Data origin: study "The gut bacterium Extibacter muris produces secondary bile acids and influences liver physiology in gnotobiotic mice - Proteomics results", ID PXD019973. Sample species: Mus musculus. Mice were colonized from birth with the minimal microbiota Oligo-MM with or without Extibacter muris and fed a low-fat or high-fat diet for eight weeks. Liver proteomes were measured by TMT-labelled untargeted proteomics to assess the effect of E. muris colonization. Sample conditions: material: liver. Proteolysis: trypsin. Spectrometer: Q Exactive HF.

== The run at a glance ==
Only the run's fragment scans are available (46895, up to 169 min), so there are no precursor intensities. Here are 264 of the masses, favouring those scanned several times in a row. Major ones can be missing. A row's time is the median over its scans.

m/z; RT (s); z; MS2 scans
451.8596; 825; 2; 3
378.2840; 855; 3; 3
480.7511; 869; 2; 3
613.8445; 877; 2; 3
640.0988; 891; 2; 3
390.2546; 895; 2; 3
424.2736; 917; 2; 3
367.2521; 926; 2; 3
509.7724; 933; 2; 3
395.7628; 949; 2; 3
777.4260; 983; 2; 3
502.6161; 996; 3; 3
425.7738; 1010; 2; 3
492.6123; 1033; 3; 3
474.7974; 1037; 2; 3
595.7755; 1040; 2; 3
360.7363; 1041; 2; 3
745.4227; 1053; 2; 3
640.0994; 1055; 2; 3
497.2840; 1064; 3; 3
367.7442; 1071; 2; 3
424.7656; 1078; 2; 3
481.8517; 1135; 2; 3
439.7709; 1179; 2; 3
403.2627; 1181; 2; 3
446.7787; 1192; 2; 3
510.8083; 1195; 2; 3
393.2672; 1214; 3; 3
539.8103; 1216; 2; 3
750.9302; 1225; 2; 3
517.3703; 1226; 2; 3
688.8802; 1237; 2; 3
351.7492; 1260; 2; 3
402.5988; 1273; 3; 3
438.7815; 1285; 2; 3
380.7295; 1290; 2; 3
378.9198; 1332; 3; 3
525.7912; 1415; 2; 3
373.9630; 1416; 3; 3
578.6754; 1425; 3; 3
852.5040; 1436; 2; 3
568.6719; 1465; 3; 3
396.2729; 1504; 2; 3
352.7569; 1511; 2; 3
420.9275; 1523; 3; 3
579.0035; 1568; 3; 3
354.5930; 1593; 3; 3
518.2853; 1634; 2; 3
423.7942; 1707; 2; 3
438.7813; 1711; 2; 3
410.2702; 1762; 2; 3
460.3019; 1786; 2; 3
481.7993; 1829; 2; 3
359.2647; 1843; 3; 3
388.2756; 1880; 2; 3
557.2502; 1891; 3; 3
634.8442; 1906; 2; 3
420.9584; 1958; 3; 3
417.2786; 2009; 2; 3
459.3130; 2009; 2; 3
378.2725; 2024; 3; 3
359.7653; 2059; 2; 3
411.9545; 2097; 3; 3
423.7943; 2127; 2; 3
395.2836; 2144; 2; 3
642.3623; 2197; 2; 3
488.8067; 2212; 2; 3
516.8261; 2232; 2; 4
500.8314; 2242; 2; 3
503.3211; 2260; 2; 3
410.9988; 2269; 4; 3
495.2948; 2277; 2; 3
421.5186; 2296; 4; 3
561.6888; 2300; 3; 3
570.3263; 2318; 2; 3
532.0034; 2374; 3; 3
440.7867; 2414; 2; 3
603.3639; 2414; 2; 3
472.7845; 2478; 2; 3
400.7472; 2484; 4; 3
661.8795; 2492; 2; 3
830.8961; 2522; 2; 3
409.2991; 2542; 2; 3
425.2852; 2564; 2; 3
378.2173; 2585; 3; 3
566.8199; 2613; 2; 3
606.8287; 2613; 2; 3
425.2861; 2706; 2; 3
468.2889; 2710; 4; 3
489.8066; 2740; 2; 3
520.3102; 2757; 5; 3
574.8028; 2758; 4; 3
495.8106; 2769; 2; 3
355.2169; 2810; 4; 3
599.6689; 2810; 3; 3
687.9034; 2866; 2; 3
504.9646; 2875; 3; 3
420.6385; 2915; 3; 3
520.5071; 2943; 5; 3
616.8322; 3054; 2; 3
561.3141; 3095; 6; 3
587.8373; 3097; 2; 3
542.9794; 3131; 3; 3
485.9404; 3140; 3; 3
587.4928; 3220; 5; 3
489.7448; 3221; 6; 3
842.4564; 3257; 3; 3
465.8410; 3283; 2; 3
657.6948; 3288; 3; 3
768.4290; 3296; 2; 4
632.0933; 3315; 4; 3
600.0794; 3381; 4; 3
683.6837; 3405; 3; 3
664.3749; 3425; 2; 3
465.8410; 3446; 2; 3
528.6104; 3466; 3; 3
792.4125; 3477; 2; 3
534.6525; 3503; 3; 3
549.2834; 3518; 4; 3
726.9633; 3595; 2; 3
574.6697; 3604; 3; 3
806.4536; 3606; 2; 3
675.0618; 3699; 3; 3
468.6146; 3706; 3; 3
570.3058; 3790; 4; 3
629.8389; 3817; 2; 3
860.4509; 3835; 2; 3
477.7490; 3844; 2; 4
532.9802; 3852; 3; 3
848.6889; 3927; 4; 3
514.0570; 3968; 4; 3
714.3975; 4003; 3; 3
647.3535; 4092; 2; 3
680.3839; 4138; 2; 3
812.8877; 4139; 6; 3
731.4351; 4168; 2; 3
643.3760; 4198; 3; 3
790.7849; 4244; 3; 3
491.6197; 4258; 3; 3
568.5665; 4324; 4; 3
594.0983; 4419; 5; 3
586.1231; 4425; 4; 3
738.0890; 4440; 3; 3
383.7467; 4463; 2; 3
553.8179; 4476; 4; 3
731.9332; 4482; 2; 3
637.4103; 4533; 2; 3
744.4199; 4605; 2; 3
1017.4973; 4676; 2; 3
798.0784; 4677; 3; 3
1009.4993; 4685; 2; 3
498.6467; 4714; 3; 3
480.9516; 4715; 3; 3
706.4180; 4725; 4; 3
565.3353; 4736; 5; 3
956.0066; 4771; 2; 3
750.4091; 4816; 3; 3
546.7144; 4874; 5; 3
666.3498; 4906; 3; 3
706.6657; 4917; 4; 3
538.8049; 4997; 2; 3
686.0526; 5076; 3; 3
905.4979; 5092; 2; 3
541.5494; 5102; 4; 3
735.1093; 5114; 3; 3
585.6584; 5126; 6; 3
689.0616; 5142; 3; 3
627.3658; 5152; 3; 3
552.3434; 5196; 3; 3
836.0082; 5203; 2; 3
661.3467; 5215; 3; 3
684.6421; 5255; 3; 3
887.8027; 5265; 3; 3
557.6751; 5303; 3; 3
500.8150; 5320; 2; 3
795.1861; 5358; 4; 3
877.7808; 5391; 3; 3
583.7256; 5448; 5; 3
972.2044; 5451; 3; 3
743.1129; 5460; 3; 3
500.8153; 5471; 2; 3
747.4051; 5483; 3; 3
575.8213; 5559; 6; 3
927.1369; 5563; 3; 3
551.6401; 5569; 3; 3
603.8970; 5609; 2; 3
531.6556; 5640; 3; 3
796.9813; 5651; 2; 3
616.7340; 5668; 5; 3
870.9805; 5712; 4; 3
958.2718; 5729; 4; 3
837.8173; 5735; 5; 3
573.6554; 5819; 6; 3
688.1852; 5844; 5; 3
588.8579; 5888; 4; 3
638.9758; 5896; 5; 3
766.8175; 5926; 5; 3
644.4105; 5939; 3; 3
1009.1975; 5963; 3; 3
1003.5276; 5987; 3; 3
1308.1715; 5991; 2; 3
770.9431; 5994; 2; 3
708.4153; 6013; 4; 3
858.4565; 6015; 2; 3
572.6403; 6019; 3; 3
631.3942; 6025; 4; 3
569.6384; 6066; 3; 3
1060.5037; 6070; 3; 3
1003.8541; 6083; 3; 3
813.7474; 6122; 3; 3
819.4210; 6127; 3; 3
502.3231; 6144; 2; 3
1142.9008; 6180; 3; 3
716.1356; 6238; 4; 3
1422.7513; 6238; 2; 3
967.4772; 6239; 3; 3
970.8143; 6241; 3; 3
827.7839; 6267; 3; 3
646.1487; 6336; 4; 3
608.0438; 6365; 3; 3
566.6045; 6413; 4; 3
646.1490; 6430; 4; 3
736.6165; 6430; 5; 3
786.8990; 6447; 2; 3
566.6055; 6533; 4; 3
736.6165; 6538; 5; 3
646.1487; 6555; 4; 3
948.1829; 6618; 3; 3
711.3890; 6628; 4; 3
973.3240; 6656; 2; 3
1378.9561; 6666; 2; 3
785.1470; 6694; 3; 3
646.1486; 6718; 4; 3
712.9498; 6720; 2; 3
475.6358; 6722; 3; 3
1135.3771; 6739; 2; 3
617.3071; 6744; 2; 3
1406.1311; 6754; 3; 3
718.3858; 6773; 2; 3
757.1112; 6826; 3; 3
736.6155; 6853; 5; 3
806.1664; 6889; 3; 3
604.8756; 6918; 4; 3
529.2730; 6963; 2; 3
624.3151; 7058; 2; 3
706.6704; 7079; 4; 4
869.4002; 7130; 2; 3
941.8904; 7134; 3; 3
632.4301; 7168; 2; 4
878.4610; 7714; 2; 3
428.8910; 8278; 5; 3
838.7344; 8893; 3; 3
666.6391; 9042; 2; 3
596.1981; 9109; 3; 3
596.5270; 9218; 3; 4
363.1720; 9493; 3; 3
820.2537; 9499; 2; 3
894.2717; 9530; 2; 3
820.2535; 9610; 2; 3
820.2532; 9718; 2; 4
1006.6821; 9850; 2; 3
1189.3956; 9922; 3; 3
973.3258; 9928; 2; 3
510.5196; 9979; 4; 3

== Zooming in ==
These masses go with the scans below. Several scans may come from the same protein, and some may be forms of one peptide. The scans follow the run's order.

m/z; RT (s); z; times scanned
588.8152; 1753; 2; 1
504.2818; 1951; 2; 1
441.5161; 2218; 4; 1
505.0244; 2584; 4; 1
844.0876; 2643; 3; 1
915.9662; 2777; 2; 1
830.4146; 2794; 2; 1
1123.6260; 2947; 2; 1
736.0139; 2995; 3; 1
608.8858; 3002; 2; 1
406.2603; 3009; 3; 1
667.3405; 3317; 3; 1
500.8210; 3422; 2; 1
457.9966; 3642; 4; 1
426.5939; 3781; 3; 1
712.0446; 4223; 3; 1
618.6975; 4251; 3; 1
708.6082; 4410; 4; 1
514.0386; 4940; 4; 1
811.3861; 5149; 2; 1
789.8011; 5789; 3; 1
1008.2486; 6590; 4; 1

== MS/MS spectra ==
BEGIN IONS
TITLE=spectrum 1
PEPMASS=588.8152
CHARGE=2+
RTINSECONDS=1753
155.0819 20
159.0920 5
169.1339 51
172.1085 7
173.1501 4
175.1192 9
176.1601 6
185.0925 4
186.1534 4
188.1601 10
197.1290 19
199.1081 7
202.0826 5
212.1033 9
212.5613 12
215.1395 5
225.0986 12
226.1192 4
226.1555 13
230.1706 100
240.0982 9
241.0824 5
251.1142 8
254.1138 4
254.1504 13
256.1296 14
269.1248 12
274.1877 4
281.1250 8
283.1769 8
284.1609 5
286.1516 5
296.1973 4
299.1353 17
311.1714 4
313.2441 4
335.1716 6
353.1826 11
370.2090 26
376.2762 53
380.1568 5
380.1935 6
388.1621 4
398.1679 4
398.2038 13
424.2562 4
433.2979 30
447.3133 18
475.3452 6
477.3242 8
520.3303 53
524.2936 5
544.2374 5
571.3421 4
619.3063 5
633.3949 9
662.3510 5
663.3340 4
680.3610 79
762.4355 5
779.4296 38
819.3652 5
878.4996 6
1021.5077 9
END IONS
Rank 1: EREEWAK[TMT6plex], 0.90
Protein: Cytochrome b-c1 complex subunit 7 (Uqcrb, Q9D855)
Marked peaks: Imm-W (159.0920), whole tag (230.1706), b2-NH3 (269.1248), b2 (286.1516), y1 (376.2762), b3-NH3 (398.1679), y2 (447.3133), y6 2+ (524.2936), b4 (544.2374), y3 (633.3949), y4 (762.4355)

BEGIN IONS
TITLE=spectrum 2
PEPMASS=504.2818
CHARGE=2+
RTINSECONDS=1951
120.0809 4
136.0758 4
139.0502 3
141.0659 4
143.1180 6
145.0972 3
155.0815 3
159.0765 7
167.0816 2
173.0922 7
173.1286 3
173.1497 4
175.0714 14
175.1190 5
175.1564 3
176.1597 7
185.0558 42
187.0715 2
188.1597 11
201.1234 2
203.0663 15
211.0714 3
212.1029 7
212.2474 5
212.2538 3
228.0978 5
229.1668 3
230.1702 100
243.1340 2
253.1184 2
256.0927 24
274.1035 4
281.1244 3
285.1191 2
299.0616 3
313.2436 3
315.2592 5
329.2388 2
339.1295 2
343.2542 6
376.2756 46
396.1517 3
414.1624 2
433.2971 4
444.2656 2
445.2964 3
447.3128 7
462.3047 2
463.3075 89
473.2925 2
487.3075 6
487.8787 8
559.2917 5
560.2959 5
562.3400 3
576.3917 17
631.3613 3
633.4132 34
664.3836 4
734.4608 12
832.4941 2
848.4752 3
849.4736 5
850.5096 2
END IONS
Rank 1: DSATGLSK[TMT6plex], 0.99
Protein: Splicing factor U2AF 65 kDa subunit (U2af2, P26369)
Marked peaks: internal SA-H2O (141.0659), internal AT-CO (145.0972), internal AT-H2O (155.0815), internal SA (159.0765), internal AT (173.0922), internal LS-CO (173.1286), a2 (175.0714), b2-H2O (185.0558), internal LS (201.1234), b2 (203.0663), whole tag (230.1702), b3-H2O (256.0927), b3 (274.1035), y1 (376.2756), b5-H2O (414.1624), y2-H2O (445.2964), y2 (463.3075), y3 (576.3917), y4 (633.4132), y5 (734.4608)

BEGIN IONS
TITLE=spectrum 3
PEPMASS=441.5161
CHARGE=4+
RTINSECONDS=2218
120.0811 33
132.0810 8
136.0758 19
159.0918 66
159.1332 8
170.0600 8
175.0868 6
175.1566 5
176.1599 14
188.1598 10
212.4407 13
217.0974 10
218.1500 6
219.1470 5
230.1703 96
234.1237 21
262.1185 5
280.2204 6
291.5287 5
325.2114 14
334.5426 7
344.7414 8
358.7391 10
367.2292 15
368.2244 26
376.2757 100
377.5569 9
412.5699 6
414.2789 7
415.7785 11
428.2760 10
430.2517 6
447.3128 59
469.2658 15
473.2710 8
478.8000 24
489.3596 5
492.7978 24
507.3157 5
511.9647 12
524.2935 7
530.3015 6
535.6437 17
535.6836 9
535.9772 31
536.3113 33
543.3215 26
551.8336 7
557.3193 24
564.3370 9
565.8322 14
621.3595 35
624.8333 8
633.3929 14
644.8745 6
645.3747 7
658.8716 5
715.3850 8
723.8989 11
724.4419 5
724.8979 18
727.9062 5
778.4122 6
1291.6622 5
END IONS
Compared with scan 1, this peptide measures about 586.42 Da heavier. The peaks in common include that scan's y1, y2, y3 and y6 2+.
Rank 1: [TMT6plex]-K[TMT6plex]EREEWAK[TMT6plex], 0.99
Protein: Cytochrome b-c1 complex subunit 7 (Uqcrb, Q9D855)
Marked peaks: Imm-W (159.0918), whole tag (230.1703), b3 3+ (291.5287), b4 3+ (334.5426), b2 2+ (358.7391), y1 (376.2757), b5 3+ (377.5569), b3-NH3 2+ (428.2760), y2 (447.3128), b4-NH3 2+ (492.7978), y6 2+ (524.2935), b5-NH3 2+ (557.3193), b5 2+ (565.8322), y3 (633.3929), b6 2+ (658.8716)

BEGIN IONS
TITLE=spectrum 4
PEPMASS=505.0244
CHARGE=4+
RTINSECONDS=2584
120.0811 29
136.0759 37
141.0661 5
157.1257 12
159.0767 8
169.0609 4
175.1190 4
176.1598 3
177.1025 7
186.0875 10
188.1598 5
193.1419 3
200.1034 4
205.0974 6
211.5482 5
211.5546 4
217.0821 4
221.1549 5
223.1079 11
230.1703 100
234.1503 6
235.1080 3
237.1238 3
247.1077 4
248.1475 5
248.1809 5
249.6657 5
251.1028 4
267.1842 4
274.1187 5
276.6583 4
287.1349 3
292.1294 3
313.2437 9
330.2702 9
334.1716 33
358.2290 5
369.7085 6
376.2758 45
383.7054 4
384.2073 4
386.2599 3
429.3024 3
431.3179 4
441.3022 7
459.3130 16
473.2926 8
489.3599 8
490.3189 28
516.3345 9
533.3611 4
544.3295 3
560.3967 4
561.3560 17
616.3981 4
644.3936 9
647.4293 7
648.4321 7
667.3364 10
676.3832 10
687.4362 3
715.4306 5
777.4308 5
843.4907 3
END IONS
Rank 1: K[TMT6plex]TGQAAGFSYTDANK[TMT6plex], 0.80; else [TMT6plex]-KTGQAAGFSYTDANK[TMT6plex], 0.20
Protein: Cytochrome c, somatic (Cycs, P62897)
Marked peaks (first sequence): Imm-F (120.0811), Imm-Y (136.0759), internal TG-H2O (141.0661), internal TG (159.0767), internal GF-CO (177.1025), internal GQ (186.0875), internal QA (200.1034), internal GF (205.0974), internal TD (217.0821), b2-H2O 2+ (221.1549), internal SY-CO (223.1079), whole tag (230.1703), internal FS (235.1080), b3-H2O 2+ (249.6657), internal SY (251.1028), internal GFS-H2O (274.1187), internal TGQ (287.1349), internal GFS (292.1294), a1 (330.2702), y1 (376.2758), a2 (431.3179), b2-H2O (441.3022), b2 (459.3130), y2-NH3 (473.2926), y2 (490.3189), b3 (516.3345), y3-NH3 (544.3295), y3 (561.3560), a4 (616.3981), b4 (644.3936), y4 (676.3832), a5 (687.4362), b5 (715.4306), y5 (777.4308), b7 (843.4907)

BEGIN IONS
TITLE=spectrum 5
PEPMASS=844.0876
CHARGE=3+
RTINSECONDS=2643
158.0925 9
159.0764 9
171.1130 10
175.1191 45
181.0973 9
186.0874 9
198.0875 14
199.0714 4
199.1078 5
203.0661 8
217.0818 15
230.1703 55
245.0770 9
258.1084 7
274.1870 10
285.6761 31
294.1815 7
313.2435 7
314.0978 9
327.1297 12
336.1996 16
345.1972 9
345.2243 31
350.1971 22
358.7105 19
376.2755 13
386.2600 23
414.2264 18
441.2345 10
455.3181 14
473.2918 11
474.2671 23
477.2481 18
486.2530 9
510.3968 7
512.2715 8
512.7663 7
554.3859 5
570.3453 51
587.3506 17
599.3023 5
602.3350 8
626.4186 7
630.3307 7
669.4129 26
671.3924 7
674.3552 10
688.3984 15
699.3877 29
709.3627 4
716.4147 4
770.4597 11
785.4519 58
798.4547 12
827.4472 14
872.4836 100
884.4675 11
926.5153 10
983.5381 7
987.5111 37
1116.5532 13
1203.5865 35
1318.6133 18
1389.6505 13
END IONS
Rank 1: VPK[TMT6plex]DEQGSAADSEDSPTIEAVR, 0.99
Protein: Delta-aminolevulinic acid dehydratase (Alad, P10518)
Marked peaks: y1-NH3 (158.0925), internal SA (159.0764), internal AV (171.1130), y1 (175.1191), internal PT-H2O (181.0973), internal QG (186.0874), internal SE-H2O (199.0714), internal PT (199.1078), internal DS (203.0661), internal SE (217.0818), whole tag (230.1703), internal DE (245.0770), internal EQ (258.1084), y2 (274.1870), y5 2+ (294.1815), y3 (345.2243), internal PTIE (441.2345), internal PK[TMT6plex] (455.3181), internal K[TMT6plex]D (473.2918), y4 (474.2671), internal PTIEA (512.2715), b3 (554.3859), internal PK[TMT6plex]D (570.3453), y5 (587.3506), internal K[TMT6plex]DE (602.3350), b4 (669.4129), y6 (688.3984), internal PK[TMT6plex]DE (699.3877), a5 (770.4597), y7 (785.4519), b5 (798.4547), internal PK[TMT6plex]DEQ (827.4472), y8 (872.4836), internal PK[TMT6plex]DEQG (884.4675), b6 (926.5153), b7 (983.5381), y9 (987.5111), y10 (1116.5532), y11 (1203.5865), y12 (1318.6133), y13 (1389.6505)

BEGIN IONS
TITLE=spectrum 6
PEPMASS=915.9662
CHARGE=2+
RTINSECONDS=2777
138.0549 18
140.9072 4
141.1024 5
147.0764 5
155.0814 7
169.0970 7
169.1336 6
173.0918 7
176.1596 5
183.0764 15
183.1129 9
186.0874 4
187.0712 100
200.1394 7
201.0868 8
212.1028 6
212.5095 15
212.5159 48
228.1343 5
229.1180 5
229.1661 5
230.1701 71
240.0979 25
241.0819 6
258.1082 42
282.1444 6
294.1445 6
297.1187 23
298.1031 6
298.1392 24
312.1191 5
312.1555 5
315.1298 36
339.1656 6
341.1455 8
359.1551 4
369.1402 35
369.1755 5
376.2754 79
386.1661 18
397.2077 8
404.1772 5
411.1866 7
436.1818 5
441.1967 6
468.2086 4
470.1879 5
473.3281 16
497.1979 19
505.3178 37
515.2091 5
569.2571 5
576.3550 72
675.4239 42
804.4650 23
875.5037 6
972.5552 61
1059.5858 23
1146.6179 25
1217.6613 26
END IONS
Rank 1: [TMT6plex]-SHGSEGDGAEIGEK[TMT6plex], 0.75
Protein: Cytoplasmic dynein 2 light intermediate chain 1 (Dync2li1, Q8K0T2), if the peptide is right
Marked peaks: whole tag (230.1701), y1 (376.2754), b7-H2O 2+ (441.1967), y2 (505.3178), y4 (675.4239), y5 (804.4650), y6 (875.5037)

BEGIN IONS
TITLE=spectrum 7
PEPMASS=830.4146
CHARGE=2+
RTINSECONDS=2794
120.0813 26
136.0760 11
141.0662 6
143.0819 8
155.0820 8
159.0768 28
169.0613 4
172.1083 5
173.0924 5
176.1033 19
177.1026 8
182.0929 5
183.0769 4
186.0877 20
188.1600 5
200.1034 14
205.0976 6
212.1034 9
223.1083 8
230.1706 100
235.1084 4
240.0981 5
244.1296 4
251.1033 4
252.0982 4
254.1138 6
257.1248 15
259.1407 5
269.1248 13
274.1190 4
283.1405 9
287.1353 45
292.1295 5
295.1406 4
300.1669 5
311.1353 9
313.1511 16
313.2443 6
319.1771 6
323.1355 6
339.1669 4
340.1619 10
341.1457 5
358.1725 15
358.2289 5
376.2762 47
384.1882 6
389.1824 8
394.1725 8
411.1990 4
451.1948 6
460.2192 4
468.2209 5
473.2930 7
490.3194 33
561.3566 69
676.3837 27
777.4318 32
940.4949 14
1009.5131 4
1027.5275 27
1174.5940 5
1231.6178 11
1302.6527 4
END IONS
Rank 1: TGQAAGFSYTDANK[TMT6plex], 0.99
Protein: Cytochrome c, somatic (Cycs, P62897)
Marked peaks: Imm-F (120.0813), Imm-Y (136.0760), b2-H2O (141.0662), internal AA (143.0819), b2 (159.0768), internal QA-CO (172.1083), internal GF-CO (177.1026), internal GQ (186.0877), internal QA (200.1034), internal GF (205.0976), internal SY-CO (223.1083), whole tag (230.1706), internal FS (235.1084), internal SY (251.1033), internal GQA (257.1248), a3 (259.1407), b3-H2O (269.1248), internal GFS-H2O (274.1190), b3 (287.1353), internal GFS (292.1295), b4-H2O (340.1619), b4-NH3 (341.1457), b4 (358.1725), y1 (376.2762), b5-H2O (411.1990), b6-H2O (468.2209), y2-NH3 (473.2930), y2 (490.3194), y3 (561.3566), y4 (676.3837), y5 (777.4318), y6 (940.4949), y7-H2O (1009.5131), y7 (1027.5275), y8 (1174.5940), y9 (1231.6178), y10 (1302.6527)

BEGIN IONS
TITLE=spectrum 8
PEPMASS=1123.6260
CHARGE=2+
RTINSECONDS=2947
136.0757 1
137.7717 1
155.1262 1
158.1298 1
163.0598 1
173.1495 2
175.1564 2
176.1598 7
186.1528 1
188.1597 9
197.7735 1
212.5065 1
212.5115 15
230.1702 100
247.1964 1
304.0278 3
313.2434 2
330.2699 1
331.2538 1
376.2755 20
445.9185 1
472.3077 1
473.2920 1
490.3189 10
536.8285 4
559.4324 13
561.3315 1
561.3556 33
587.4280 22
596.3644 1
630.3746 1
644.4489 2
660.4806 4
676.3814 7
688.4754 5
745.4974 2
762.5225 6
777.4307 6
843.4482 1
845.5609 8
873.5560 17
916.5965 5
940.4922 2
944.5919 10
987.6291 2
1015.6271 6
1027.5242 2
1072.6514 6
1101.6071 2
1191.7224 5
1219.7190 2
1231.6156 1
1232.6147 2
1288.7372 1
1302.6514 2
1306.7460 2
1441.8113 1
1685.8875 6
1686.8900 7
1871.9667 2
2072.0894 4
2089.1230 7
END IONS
Compared with scan 7, the neutral mass is about 586.42 Da heavier. Shared peaks include that scan's y2, y3, y4, y5, y6, y7, y9 and y10. Moved by the same mass: scan 7's b2 to 745.4974 (b3 here), b3 to 873.5560 (b4 here), b4 to 944.5919 (b5 here).
Rank 1: [TMT6plex]-K[TMT6plex]TGQAAGFSYTDANK[TMT6plex], 0.99
Protein: Cytochrome c, somatic (Cycs, P62897)
Marked peaks: Imm-Y (136.0757), whole tag (230.1702), y1 (376.2755), y2-H2O (472.3077), y2-NH3 (473.2920), y2 (490.3189), b7 2+ (536.8285), a1 (559.4324), y3 (561.3556), b1 (587.4280), a2 (660.4806), y4 (676.3814), b2 (688.4754), b3 (745.4974), y5 (777.4307), b12 2+ (843.4482), a4 (845.5609), b4 (873.5560), a5 (916.5965), y6 (940.4922), b5 (944.5919), a6 (987.6291), b6 (1015.6271), y7 (1027.5242), b7 (1072.6514), a8 (1191.7224), b8 (1219.7190), y9 (1231.6156), y9 13C (1232.6147), b9-H2O (1288.7372), y10 (1302.6514), b9 (1306.7460), b12 (1685.8875), b12 13C (1686.8900)

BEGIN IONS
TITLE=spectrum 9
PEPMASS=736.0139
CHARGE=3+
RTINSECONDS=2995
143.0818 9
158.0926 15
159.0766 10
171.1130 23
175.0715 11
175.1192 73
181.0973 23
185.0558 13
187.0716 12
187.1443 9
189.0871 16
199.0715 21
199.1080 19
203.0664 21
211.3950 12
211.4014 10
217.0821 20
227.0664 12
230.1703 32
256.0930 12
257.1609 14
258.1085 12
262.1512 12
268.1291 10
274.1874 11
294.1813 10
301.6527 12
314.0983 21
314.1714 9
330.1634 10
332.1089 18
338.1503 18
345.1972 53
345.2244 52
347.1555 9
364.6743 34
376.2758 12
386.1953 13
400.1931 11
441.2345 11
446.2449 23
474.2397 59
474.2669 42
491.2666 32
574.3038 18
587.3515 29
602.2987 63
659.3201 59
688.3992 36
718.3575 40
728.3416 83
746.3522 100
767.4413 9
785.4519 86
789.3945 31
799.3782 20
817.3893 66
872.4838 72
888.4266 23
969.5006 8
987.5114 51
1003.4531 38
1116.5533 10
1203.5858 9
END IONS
Against scan 5, the neutral mass is about 324.22 Da lighter. Recurring here: that scan's y5, y5 2+, y6, y7, y8, y9, y10 and y11. Shifted by that mass: that scan's b4 to 345.1972 (b1 here), b5 to 474.2397 (b2 here), b6 to 602.2987 (b3 here), b7 to 659.3201 (b4 here).
Rank 1: [TMT6plex]-DEQGSAADSEDSPTIEAVR, 0.99
Protein: Delta-aminolevulinic acid dehydratase (Alad, P10518)
Marked peaks: internal AA (143.0818), y1-NH3 (158.0926), internal SA (159.0766), internal AV (171.1130), internal DS-CO (175.0715), y1 (175.1192), internal PT-H2O (181.0973), internal DS-H2O (185.0558), internal AD (187.0716), internal SE-CO (189.0871), internal SE-H2O (199.0715), internal PT (199.1080), internal DS (203.0664), internal SE (217.0821), whole tag (230.1703), y2-NH3 (257.1609), internal EQ (258.1085), y2 (274.1874), y5 2+ (294.1813), internal DSE-H2O (314.0983), internal IEA (314.1714), internal DSE (332.1089), b1 (345.1972), y3 (345.2244), internal PTIE (441.2345), a2 (446.2449), b2 (474.2397), y4 (474.2669), a3 (574.3038), y5 (587.3515), b3 (602.2987), b4 (659.3201), y6 (688.3992), a5 (718.3575), b5-H2O (728.3416), b5 (746.3522), y7-H2O (767.4413), y7 (785.4519), a6 (789.3945), b6-H2O (799.3782), b6 (817.3893), y8 (872.4838), b7 (888.4266), y9-H2O (969.5006), y9 (987.5114), b8 (1003.4531), y10 (1116.5533), y11 (1203.5858)

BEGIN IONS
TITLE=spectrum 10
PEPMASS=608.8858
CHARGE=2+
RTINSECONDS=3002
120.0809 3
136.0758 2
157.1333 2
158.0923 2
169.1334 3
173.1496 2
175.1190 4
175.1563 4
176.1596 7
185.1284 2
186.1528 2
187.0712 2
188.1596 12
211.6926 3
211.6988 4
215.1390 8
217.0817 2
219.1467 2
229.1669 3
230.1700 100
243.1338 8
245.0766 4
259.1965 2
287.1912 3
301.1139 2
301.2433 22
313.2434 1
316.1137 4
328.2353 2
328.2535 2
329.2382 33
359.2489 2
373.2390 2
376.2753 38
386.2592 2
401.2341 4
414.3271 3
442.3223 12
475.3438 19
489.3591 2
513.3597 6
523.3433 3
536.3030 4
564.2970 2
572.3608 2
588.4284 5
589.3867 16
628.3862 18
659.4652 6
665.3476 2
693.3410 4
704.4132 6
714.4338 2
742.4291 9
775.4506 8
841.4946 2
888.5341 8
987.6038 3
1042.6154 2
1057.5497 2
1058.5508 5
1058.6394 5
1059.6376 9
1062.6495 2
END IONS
Rank 1: [TMT6plex]-VIADNVK[TMT6plex], 0.99
Protein: Triosephosphate isomerase (Tpi1, P17751)
Marked peaks: internal IA-CO (157.1333), internal IA (185.1284), internal AD (187.0712), whole tag (230.1700), internal ADN (301.1139), a1 (301.2433), b1 (329.2382), y1-NH3 (359.2489), y1 (376.2753), a2 (414.3271), b2 (442.3223), y2 (475.3438), b3 (513.3597), y3-NH3 (572.3608), y3 (589.3867), b4 (628.3862), y4 (704.4132), a5 (714.4338), b5 (742.4291), y5 (775.4506), b6 (841.4946), y6 (888.5341)

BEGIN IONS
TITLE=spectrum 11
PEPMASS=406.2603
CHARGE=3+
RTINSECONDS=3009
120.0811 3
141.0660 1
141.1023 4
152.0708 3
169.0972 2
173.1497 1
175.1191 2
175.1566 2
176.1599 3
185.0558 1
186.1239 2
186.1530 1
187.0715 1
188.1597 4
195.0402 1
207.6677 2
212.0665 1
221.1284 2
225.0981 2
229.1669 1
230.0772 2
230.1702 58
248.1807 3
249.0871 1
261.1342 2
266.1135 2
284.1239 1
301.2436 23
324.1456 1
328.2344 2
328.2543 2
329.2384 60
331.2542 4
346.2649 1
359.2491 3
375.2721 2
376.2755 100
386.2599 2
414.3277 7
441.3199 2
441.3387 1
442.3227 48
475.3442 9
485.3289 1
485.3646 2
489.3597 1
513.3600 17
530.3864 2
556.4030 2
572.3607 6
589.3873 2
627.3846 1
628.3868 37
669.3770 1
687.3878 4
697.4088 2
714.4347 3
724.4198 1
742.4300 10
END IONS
Same neutral mass as scan 10, in a different charge state and at about the same time. Shared peaks include scan 10's b1, b2, b3, b4, b5, y1, y2 and y3.
Rank 1: [TMT6plex]-VIADNVK[TMT6plex], 0.99
Protein: Triosephosphate isomerase (Tpi1, P17751)
Marked peaks: internal AD (187.0715), internal DN (230.0772), whole tag (230.1702), a1 (301.2436), b1 (329.2384), y1-NH3 (359.2491), y1 (376.2755), a2 (414.3277), b2 (442.3227), y2 (475.3442), a3 (485.3646), b3 (513.3600), y3-NH3 (572.3607), y3 (589.3873), b4 (628.3868), y4-NH3 (687.3878), a5 (714.4347), b5-H2O (724.4198), b5 (742.4300)

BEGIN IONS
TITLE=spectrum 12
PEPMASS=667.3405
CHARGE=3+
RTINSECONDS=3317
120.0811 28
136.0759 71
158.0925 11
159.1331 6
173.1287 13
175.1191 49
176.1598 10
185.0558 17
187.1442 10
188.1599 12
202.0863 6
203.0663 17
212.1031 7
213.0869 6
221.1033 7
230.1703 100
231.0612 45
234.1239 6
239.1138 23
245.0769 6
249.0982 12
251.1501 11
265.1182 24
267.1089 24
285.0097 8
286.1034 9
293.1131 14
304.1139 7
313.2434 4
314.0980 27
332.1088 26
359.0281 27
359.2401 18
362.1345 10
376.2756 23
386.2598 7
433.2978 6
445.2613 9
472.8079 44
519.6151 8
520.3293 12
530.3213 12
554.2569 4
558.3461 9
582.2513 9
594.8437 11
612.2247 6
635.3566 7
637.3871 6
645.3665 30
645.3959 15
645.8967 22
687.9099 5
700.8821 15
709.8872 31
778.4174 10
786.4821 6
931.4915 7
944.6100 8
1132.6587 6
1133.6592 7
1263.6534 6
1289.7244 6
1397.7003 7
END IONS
Rank 1: DDTLHETEDVK[TMT6plex]EAIR, 0.99
Protein: Cytochrome b-c1 complex subunit 7 (Uqcrb, Q9D855)
Marked peaks: y1-NH3 (158.0925), y1 (175.1191), a2 (203.0663), whole tag (230.1703), b2 (231.0612), a3 (304.1139), b3-H2O (314.0980), b3 (332.1088), y3 (359.2401), y6 2+ (472.8079), y7 2+ (530.3213), a5 (554.2569), internal K[TMT6plex]EA (558.3461), b5 (582.2513), y8 2+ (594.8437), y9 2+ (645.3665), y10-H2O 2+ (700.8821), y10 2+ (709.8872), y11 2+ (778.4174), y6 (944.6100), y9 (1289.7244)

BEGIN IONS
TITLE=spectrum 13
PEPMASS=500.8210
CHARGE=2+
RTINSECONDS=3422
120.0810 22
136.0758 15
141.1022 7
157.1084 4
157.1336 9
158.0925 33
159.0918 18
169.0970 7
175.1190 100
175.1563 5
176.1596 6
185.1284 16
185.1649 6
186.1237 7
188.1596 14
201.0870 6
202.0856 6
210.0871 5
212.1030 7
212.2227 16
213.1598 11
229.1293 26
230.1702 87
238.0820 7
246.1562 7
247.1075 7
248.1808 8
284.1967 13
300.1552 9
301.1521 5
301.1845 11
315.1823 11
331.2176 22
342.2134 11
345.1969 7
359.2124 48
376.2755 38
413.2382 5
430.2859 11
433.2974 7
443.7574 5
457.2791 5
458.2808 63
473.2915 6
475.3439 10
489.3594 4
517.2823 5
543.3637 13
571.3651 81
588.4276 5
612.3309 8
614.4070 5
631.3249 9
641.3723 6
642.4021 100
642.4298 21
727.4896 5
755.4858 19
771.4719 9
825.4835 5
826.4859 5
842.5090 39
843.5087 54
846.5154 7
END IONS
Rank 1: [TMT6plex]-EVLALAR, 0.99
Protein: L-gulonolactone oxidase (Gulo, P58710)
Marked peaks: y1-H2O (157.1084), internal LA-CO (157.1336), y1-NH3 (158.0925), y1 (175.1190), internal LA (185.1284), internal VL-CO (185.1649), internal VL (213.1598), y2-NH3 (229.1293), whole tag (230.1702), y2 (246.1562), internal VLA (284.1967), a1 (331.2176), y3-NH3 (342.2134), b1 (359.2124), a2 (430.2859), b2 (458.2808), y5 (543.3637), b3 (571.3651), a4 (614.4070), b4 (642.4021), y6 (642.4298), a5 (727.4896), b5 (755.4858)

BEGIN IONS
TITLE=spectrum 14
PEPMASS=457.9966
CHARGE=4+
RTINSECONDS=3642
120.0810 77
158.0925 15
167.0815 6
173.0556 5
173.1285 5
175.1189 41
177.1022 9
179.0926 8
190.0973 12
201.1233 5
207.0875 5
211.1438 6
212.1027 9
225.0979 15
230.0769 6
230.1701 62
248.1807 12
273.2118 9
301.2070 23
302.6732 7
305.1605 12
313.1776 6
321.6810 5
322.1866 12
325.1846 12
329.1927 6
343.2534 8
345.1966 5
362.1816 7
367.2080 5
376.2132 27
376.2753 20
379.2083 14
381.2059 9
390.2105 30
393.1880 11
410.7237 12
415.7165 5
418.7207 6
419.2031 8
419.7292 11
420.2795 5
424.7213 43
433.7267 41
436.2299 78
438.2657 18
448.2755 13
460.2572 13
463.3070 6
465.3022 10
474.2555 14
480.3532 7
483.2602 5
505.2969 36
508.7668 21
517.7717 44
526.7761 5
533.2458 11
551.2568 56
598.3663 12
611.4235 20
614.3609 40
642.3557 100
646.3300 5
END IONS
Rank 1: [TMT6plex]-AFGHHSVSLLDGGFR, 0.99
Protein: 3-mercaptopyruvate sulfurtransferase (Mpst, Q99J99)
Marked peaks: Imm-F (120.0810), y1-NH3 (158.0925), internal DG (173.0556), internal SL-CO (173.1285), y1 (175.1189), internal SL (201.1233), internal HS-H2O (207.0875), internal HS (225.0979), internal DGG (230.0769), whole tag (230.1701), a1 (273.2118), b1 (301.2070), y2-NH3 (305.1605), b4 2+ (321.6810), y2 (322.1866), y3-NH3 (362.1816), y3 (379.2083), b5-H2O 2+ (381.2059), b5 2+ (390.2105), y4-NH3 (419.2031), a2 (420.2795), b6-H2O 2+ (424.7213), b6 2+ (433.7267), y4 (436.2299), b2 (448.2755), b7-H2O 2+ (474.2555), b7 2+ (483.2602), b3 (505.2969), b8-H2O 2+ (517.7717), b8 2+ (526.7761), y5-H2O (533.2458), y5 (551.2568), a4 (614.3609), b4 (642.3557), y6-H2O (646.3300)

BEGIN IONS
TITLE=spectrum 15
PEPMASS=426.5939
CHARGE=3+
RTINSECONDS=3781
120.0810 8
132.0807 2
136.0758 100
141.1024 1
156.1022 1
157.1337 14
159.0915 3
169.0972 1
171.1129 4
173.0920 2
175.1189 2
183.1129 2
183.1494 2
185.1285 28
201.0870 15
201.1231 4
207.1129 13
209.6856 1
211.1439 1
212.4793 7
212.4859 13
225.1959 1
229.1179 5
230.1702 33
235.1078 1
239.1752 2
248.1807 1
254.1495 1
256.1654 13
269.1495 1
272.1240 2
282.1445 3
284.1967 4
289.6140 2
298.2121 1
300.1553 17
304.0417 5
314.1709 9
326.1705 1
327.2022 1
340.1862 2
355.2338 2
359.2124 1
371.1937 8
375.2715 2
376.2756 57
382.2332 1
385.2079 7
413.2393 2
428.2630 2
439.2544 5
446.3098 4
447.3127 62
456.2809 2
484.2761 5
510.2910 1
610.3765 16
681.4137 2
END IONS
Rank 1: LAEVALAYAK[TMT6plex], 0.99
Protein: Delta-aminolevulinic acid dehydratase (Alad, P10518)
Marked peaks: Imm-Y (136.0758), a2 (157.1337), internal VA (171.1129), internal AE-CO (173.0920), b2 (185.1285), internal AE (201.0870), internal EV-CO (201.1231), internal AY-CO (207.1129), internal EV (229.1179), whole tag (230.1702), internal AY (235.1078), internal ALA (256.1654), internal AEV-H2O (282.1445), internal VAL (284.1967), internal AEV (300.1553), b3 (314.1709), internal VALA (355.2338), internal AEVA (371.1937), y1 (376.2756), b4 (413.2393), y2 (447.3127), a5 (456.2809), b5 (484.2761), y3 (610.3765), y4 (681.4137)

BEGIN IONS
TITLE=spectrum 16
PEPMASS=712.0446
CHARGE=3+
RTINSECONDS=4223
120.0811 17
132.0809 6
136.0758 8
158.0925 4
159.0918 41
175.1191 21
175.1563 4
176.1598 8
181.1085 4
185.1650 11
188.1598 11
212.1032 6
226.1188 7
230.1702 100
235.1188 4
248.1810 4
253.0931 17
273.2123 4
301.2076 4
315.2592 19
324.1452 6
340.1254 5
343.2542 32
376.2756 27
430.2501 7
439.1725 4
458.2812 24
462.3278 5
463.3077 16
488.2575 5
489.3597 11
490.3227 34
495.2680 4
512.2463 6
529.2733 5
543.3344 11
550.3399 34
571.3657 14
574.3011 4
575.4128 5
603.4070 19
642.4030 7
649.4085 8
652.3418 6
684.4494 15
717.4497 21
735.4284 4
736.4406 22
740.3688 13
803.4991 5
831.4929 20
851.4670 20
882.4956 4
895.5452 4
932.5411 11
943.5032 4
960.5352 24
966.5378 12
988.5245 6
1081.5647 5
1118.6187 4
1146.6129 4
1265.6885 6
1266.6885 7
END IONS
Rank 1: [TMT6plex]-IFINNEWHDSVSSK[TMT6plex], 0.90
Protein: Aldehyde dehydrogenase, cytosolic 1 (Aldh1a7, O35945)
Marked peaks: Imm-F (120.0811), Imm-W (159.0918), whole tag (230.1702), internal HD (253.0931), a1 (315.2592), internal WH (324.1452), internal HDS (340.1254), b1 (343.2542), y1 (376.2756), internal WHD (439.1725), a2 (462.3278), y2 (463.3077), b2 (490.3227), y3 (550.3399), a3 (575.4128), b3 (603.4070), y4 (649.4085), b4 (717.4497), y5 (736.4406), a5 (803.4991), b5 (831.4929), y6 (851.4670), a6 (932.5411), b6-NH3 (943.5032), b6 (960.5352), y7 (988.5245), a7 (1118.6187), b7 (1146.6129)

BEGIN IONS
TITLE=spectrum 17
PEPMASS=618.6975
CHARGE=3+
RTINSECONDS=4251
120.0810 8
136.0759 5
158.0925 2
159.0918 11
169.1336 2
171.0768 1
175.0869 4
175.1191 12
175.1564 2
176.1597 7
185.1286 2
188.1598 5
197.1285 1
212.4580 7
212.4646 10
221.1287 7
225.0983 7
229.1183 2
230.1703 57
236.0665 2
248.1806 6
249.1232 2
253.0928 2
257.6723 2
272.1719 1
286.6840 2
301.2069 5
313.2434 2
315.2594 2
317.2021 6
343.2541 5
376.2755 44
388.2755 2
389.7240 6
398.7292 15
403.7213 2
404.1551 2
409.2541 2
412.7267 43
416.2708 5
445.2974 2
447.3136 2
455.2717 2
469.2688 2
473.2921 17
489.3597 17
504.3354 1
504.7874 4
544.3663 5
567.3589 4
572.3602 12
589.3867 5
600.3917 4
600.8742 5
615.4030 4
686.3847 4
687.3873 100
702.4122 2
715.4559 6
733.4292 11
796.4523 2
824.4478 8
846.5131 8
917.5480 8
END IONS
Rank 1: [TMT6plex]-SVGVDHLALDEIK[TMT6plex], 0.99
Protein: Glyoxylate reductase/hydroxypyruvate reductase (Grhpr, Q91Z53)
Marked peaks: internal LA (185.1286), internal DH-CO (225.0983), internal LD (229.1183), whole tag (230.1703), internal DH (253.0928), b1 (317.2021), y1 (376.2755), a2 (388.2755), b6-H2O 2+ (403.7213), b6 2+ (412.7267), b2 (416.2708), a3 (445.2974), b7 2+ (469.2688), b3 (473.2921), y2 (489.3597), b8 2+ (504.7874), a4 (544.3663), b4 (572.3602), y3-H2O (600.3917), b5 (687.3873), y4 (733.4292), a6 (796.4523), b6 (824.4478), y5 (846.5131), y6 (917.5480)

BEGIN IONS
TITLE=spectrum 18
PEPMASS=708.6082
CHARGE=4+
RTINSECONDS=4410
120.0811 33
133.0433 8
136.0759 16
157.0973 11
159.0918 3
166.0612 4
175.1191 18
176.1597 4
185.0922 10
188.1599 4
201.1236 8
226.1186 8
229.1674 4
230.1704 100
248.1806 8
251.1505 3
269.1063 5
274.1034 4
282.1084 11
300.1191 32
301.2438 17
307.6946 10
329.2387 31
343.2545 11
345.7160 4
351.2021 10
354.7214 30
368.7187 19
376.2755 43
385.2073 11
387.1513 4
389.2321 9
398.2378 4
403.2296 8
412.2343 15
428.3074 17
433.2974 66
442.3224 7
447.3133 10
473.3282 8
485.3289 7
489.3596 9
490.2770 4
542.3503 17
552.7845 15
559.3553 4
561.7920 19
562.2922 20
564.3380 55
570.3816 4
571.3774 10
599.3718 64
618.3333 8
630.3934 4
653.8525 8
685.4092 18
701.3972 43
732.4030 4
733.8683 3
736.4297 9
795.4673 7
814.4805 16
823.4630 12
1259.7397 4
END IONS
Rank 1: [TMT6plex]-VVGGGHSPSDIAC[Carbamidomethyl]TDGFMIHMGK[TMT6plex], 0.99
Protein: L-gulonolactone oxidase (Gulo, P58710)
Marked peaks: Imm-F (120.0811), Imm-C(cam) (133.0433), internal VG (157.0973), internal SP (185.0922), whole tag (230.1704), internal IH (251.1505), internal HM (269.1063), internal TDG (274.1034), internal PSD-H2O (282.1084), internal PSD (300.1191), a1 (301.2438), b1 (329.2387), y4 2+ (351.2021), b6 2+ (368.7187), y1 (376.2755), internal SPSD (387.1513), b7-H2O 2+ (403.2296), b7 2+ (412.2343), b2 (428.3074), y2 (433.2974), b3 (485.3289), b4 (542.3503), b10-H2O 2+ (552.7845), b10 2+ (561.7920), b10 2+ 13C (562.2922), y3 (564.3380), a5 (571.3774), b5 (599.3718), b11 2+ (618.3333), b12 2+ (653.8525), y4 (701.3972), b13 2+ (733.8683), b6 (736.4297), a7 (795.4673), y5 (814.4805), b7 (823.4630)

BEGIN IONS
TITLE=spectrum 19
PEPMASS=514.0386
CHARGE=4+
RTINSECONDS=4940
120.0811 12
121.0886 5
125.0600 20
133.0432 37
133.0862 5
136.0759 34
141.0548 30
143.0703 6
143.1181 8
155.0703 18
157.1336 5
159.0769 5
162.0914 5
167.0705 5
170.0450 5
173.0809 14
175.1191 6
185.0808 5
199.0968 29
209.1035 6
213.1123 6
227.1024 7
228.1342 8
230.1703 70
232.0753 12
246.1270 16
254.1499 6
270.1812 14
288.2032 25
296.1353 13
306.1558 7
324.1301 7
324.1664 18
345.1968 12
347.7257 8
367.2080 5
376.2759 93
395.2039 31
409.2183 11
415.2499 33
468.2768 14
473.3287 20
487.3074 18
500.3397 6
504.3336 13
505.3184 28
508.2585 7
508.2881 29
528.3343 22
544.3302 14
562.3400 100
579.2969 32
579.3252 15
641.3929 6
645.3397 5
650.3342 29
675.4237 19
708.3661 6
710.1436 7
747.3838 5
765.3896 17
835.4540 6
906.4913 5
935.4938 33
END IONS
Rank 1: VSHALAEGLGVIAC[Carbamidomethyl]IGEK[TMT6plex], 0.99
Protein: Triosephosphate isomerase (Tpi1, P17751)
Marked peaks: Imm-C(cam) (133.0432), internal HA (209.1035), internal GLG (228.1342), whole tag (230.1703), internal AC[Carbamidomethyl] (232.0753), internal LGV (270.1812), internal SHA (296.1353), b3-H2O (306.1558), b3 (324.1664), a4 (367.2080), y1 (376.2759), b4 (395.2039), internal SHAL (409.2183), y2-H2O (487.3074), y2 (505.3184), b5 (508.2881), y3-H2O (544.3302), y3 (562.3400), b6 (579.3252), y4 (675.4237), b7 (708.3661), b8-H2O (747.3838), b8 (765.3896), y5 (835.4540), y6 (906.4913), b10 (935.4938)

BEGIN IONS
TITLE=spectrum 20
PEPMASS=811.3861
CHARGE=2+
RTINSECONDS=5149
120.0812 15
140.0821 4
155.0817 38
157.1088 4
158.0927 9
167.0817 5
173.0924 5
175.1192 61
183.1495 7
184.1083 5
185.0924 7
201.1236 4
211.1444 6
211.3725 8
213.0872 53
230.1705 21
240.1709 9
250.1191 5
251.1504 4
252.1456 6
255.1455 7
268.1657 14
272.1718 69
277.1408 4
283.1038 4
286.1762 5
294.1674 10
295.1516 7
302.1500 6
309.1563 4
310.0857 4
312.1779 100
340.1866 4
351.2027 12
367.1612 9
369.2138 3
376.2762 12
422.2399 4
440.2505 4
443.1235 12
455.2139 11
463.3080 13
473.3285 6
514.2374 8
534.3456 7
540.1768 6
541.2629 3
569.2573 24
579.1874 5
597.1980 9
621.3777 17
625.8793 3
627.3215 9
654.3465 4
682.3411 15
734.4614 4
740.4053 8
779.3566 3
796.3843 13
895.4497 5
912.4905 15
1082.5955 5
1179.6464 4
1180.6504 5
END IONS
Rank 1: no reliable match

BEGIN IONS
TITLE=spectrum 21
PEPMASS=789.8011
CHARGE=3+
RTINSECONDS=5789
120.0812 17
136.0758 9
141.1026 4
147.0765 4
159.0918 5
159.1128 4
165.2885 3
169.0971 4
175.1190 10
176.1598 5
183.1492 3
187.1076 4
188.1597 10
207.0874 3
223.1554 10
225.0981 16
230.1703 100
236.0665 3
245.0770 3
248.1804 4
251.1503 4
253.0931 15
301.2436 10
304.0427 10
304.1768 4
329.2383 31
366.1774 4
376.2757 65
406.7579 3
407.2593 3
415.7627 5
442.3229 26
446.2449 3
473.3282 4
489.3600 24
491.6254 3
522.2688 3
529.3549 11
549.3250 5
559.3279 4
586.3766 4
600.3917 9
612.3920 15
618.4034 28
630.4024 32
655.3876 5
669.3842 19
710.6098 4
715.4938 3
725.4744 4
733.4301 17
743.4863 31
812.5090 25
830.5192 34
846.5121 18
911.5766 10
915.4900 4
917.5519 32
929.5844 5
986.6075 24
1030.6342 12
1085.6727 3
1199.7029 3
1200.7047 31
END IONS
Compared with scan 17, the neutral mass is about 513.31 Da heavier. The peaks in common include that scan's y1, y2, y4, y5 and y6. Shifted by that mass: scan 17's b1 to 830.5192 (b6 here), b2 to 929.5844 (b7 here), b3 to 986.6075 (b8 here), b4 to 1085.6727 (b9 here), b5 to 1200.7047 (b10 here).
Rank 1: [TMT6plex]-VISTLSVGVDHLALDEIK[TMT6plex], 0.99
Protein: Glyoxylate reductase/hydroxypyruvate reductase (Grhpr, Q91Z53)
Marked peaks: internal SV-CO (159.1128), internal SV-H2O (169.0971), internal SV (187.1076), internal HL-CO (223.1554), internal DH-CO (225.0981), whole tag (230.1703), internal DE (245.0770), internal HL (251.1503), internal DH (253.0931), a1 (301.2436), b1 (329.2383), internal DHL (366.1774), y1 (376.2757), b2 (442.3229), y2 (489.3600), b3 (529.3549), y3-H2O (600.3917), b4-H2O (612.3920), y3 (618.4034), b4 (630.4024), b11 2+ (669.3842), a5 (715.4938), b5-H2O (725.4744), y4 (733.4301), b5 (743.4863), b6-H2O (812.5090), b6 (830.5192), y5 (846.5121), b7-H2O (911.5766), y6 (917.5519), b7 (929.5844), b8 (986.6075), y7 (1030.6342), b9 (1085.6727), b10 (1200.7047)

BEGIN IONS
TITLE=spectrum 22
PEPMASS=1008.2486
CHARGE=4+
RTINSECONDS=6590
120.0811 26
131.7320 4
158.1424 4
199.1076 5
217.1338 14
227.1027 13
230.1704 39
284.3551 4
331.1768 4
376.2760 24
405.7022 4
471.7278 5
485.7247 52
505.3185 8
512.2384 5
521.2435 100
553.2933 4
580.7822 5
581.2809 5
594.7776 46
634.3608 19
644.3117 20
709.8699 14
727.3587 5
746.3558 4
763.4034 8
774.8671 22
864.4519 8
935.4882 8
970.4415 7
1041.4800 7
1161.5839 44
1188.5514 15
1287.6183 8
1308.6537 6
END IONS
Rank 1: [TMT6plex]-ADHSSENAFVFGGPFLTDESSLLAFPEATEEEK[TMT6plex], 0.99
Protein: Carboxylesterase 3A (Ces3a, Q63880)
Marked peaks: Imm-F (120.0811), internal PE-CO (199.1076), internal PE (227.1027), whole tag (230.1704), y1 (376.2760), b7 2+ (485.7247), y2 (505.3185), b8-H2O 2+ (512.2384), b8 2+ (521.2435), b3 (553.2933), b9 2+ (594.7776), y3 (634.3608), b10 2+ (644.3117), b5 (727.3587), b12 2+ (746.3558), y4 (763.4034), b13 2+ (774.8671), y5 (864.4519), y6 (935.4882), b7 (970.4415), b8 (1041.4800), y8 (1161.5839), b9 (1188.5514), b10 (1287.6183), y9 (1308.6537)

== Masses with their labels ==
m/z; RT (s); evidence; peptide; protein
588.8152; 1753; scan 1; EREEWAK[TMT6plex]; Uqcrb
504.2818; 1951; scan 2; DSATGLSK[TMT6plex]; U2af2
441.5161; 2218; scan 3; [TMT6plex]-K[TMT6plex]EREEWAK[TMT6plex]; Uqcrb
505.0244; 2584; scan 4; K[TMT6plex]TGQAAGFSYTDANK[TMT6plex] (site uncertain); Cycs
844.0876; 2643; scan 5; VPK[TMT6plex]DEQGSAADSEDSPTIEAVR; Alad
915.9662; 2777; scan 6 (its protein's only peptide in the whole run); [TMT6plex]-SHGSEGDGAEIGEK[TMT6plex] (uncertain); Dync2li1, if the peptide is right (rests on one peptide)
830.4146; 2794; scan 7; TGQAAGFSYTDANK[TMT6plex]; Cycs
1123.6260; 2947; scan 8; [TMT6plex]-K[TMT6plex]TGQAAGFSYTDANK[TMT6plex]; Cycs
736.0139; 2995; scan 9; [TMT6plex]-DEQGSAADSEDSPTIEAVR; Alad
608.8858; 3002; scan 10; [TMT6plex]-VIADNVK[TMT6plex]; Tpi1
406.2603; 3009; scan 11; [TMT6plex]-VIADNVK[TMT6plex]; Tpi1
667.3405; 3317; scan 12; DDTLHETEDVK[TMT6plex]EAIR; Uqcrb
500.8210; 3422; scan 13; [TMT6plex]-EVLALAR; Gulo
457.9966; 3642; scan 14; [TMT6plex]-AFGHHSVSLLDGGFR; Mpst
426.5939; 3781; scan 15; LAEVALAYAK[TMT6plex]; Alad
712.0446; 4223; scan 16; [TMT6plex]-IFINNEWHDSVSSK[TMT6plex]; Aldh1a7
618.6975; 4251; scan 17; [TMT6plex]-SVGVDHLALDEIK[TMT6plex]; Grhpr
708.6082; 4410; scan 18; [TMT6plex]-VVGGGHSPSDIAC[Carbamidomethyl]TDGFMIHMGK[TMT6plex]; Gulo
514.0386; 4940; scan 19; VSHALAEGLGVIAC[Carbamidomethyl]IGEK[TMT6plex]; Tpi1
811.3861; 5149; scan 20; unassigned; -
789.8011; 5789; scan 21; [TMT6plex]-VISTLSVGVDHLALDEIK[TMT6plex]; Grhpr
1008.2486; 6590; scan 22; [TMT6plex]-ADHSSENAFVFGGPFLTDESSLLAFPEATEEEK[TMT6plex]; Ces3a

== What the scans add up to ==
- Scans 1, 3 and 12: 3 peptides of Cytochrome b-c1 complex subunit 7 (Uqcrb, Q9D855). These scans cover residues 35-49 and 103-110 of its 111 residues.
- Scans 4, 7 and 8: 2 peptides of Cytochrome c, somatic (Cycs, P62897). These scans cover residues 40-54 of its 105 residues.
- Scans 5, 9 and 15: 3 peptides of Delta-aminolevulinic acid dehydratase (Alad, P10518). These scans cover residues 85-106 and 150-159 of its 330 residues.
- Scans 10, 11 and 19: 2 peptides of Triosephosphate isomerase (Tpi1, P17751). These scans cover residues 114-131 and 150-156 of its 249 residues.
- Scans 13 and 18: 2 peptides of L-gulonolactone oxidase (Gulo, P58710). These scans cover residues 35-41 and 49-71 of its 440 residues.
- Scans 17 and 21: 2 peptides of Glyoxylate reductase/hydroxypyruvate reductase (Grhpr, Q91Z53). These scans cover residues 77-94 of its 328 residues.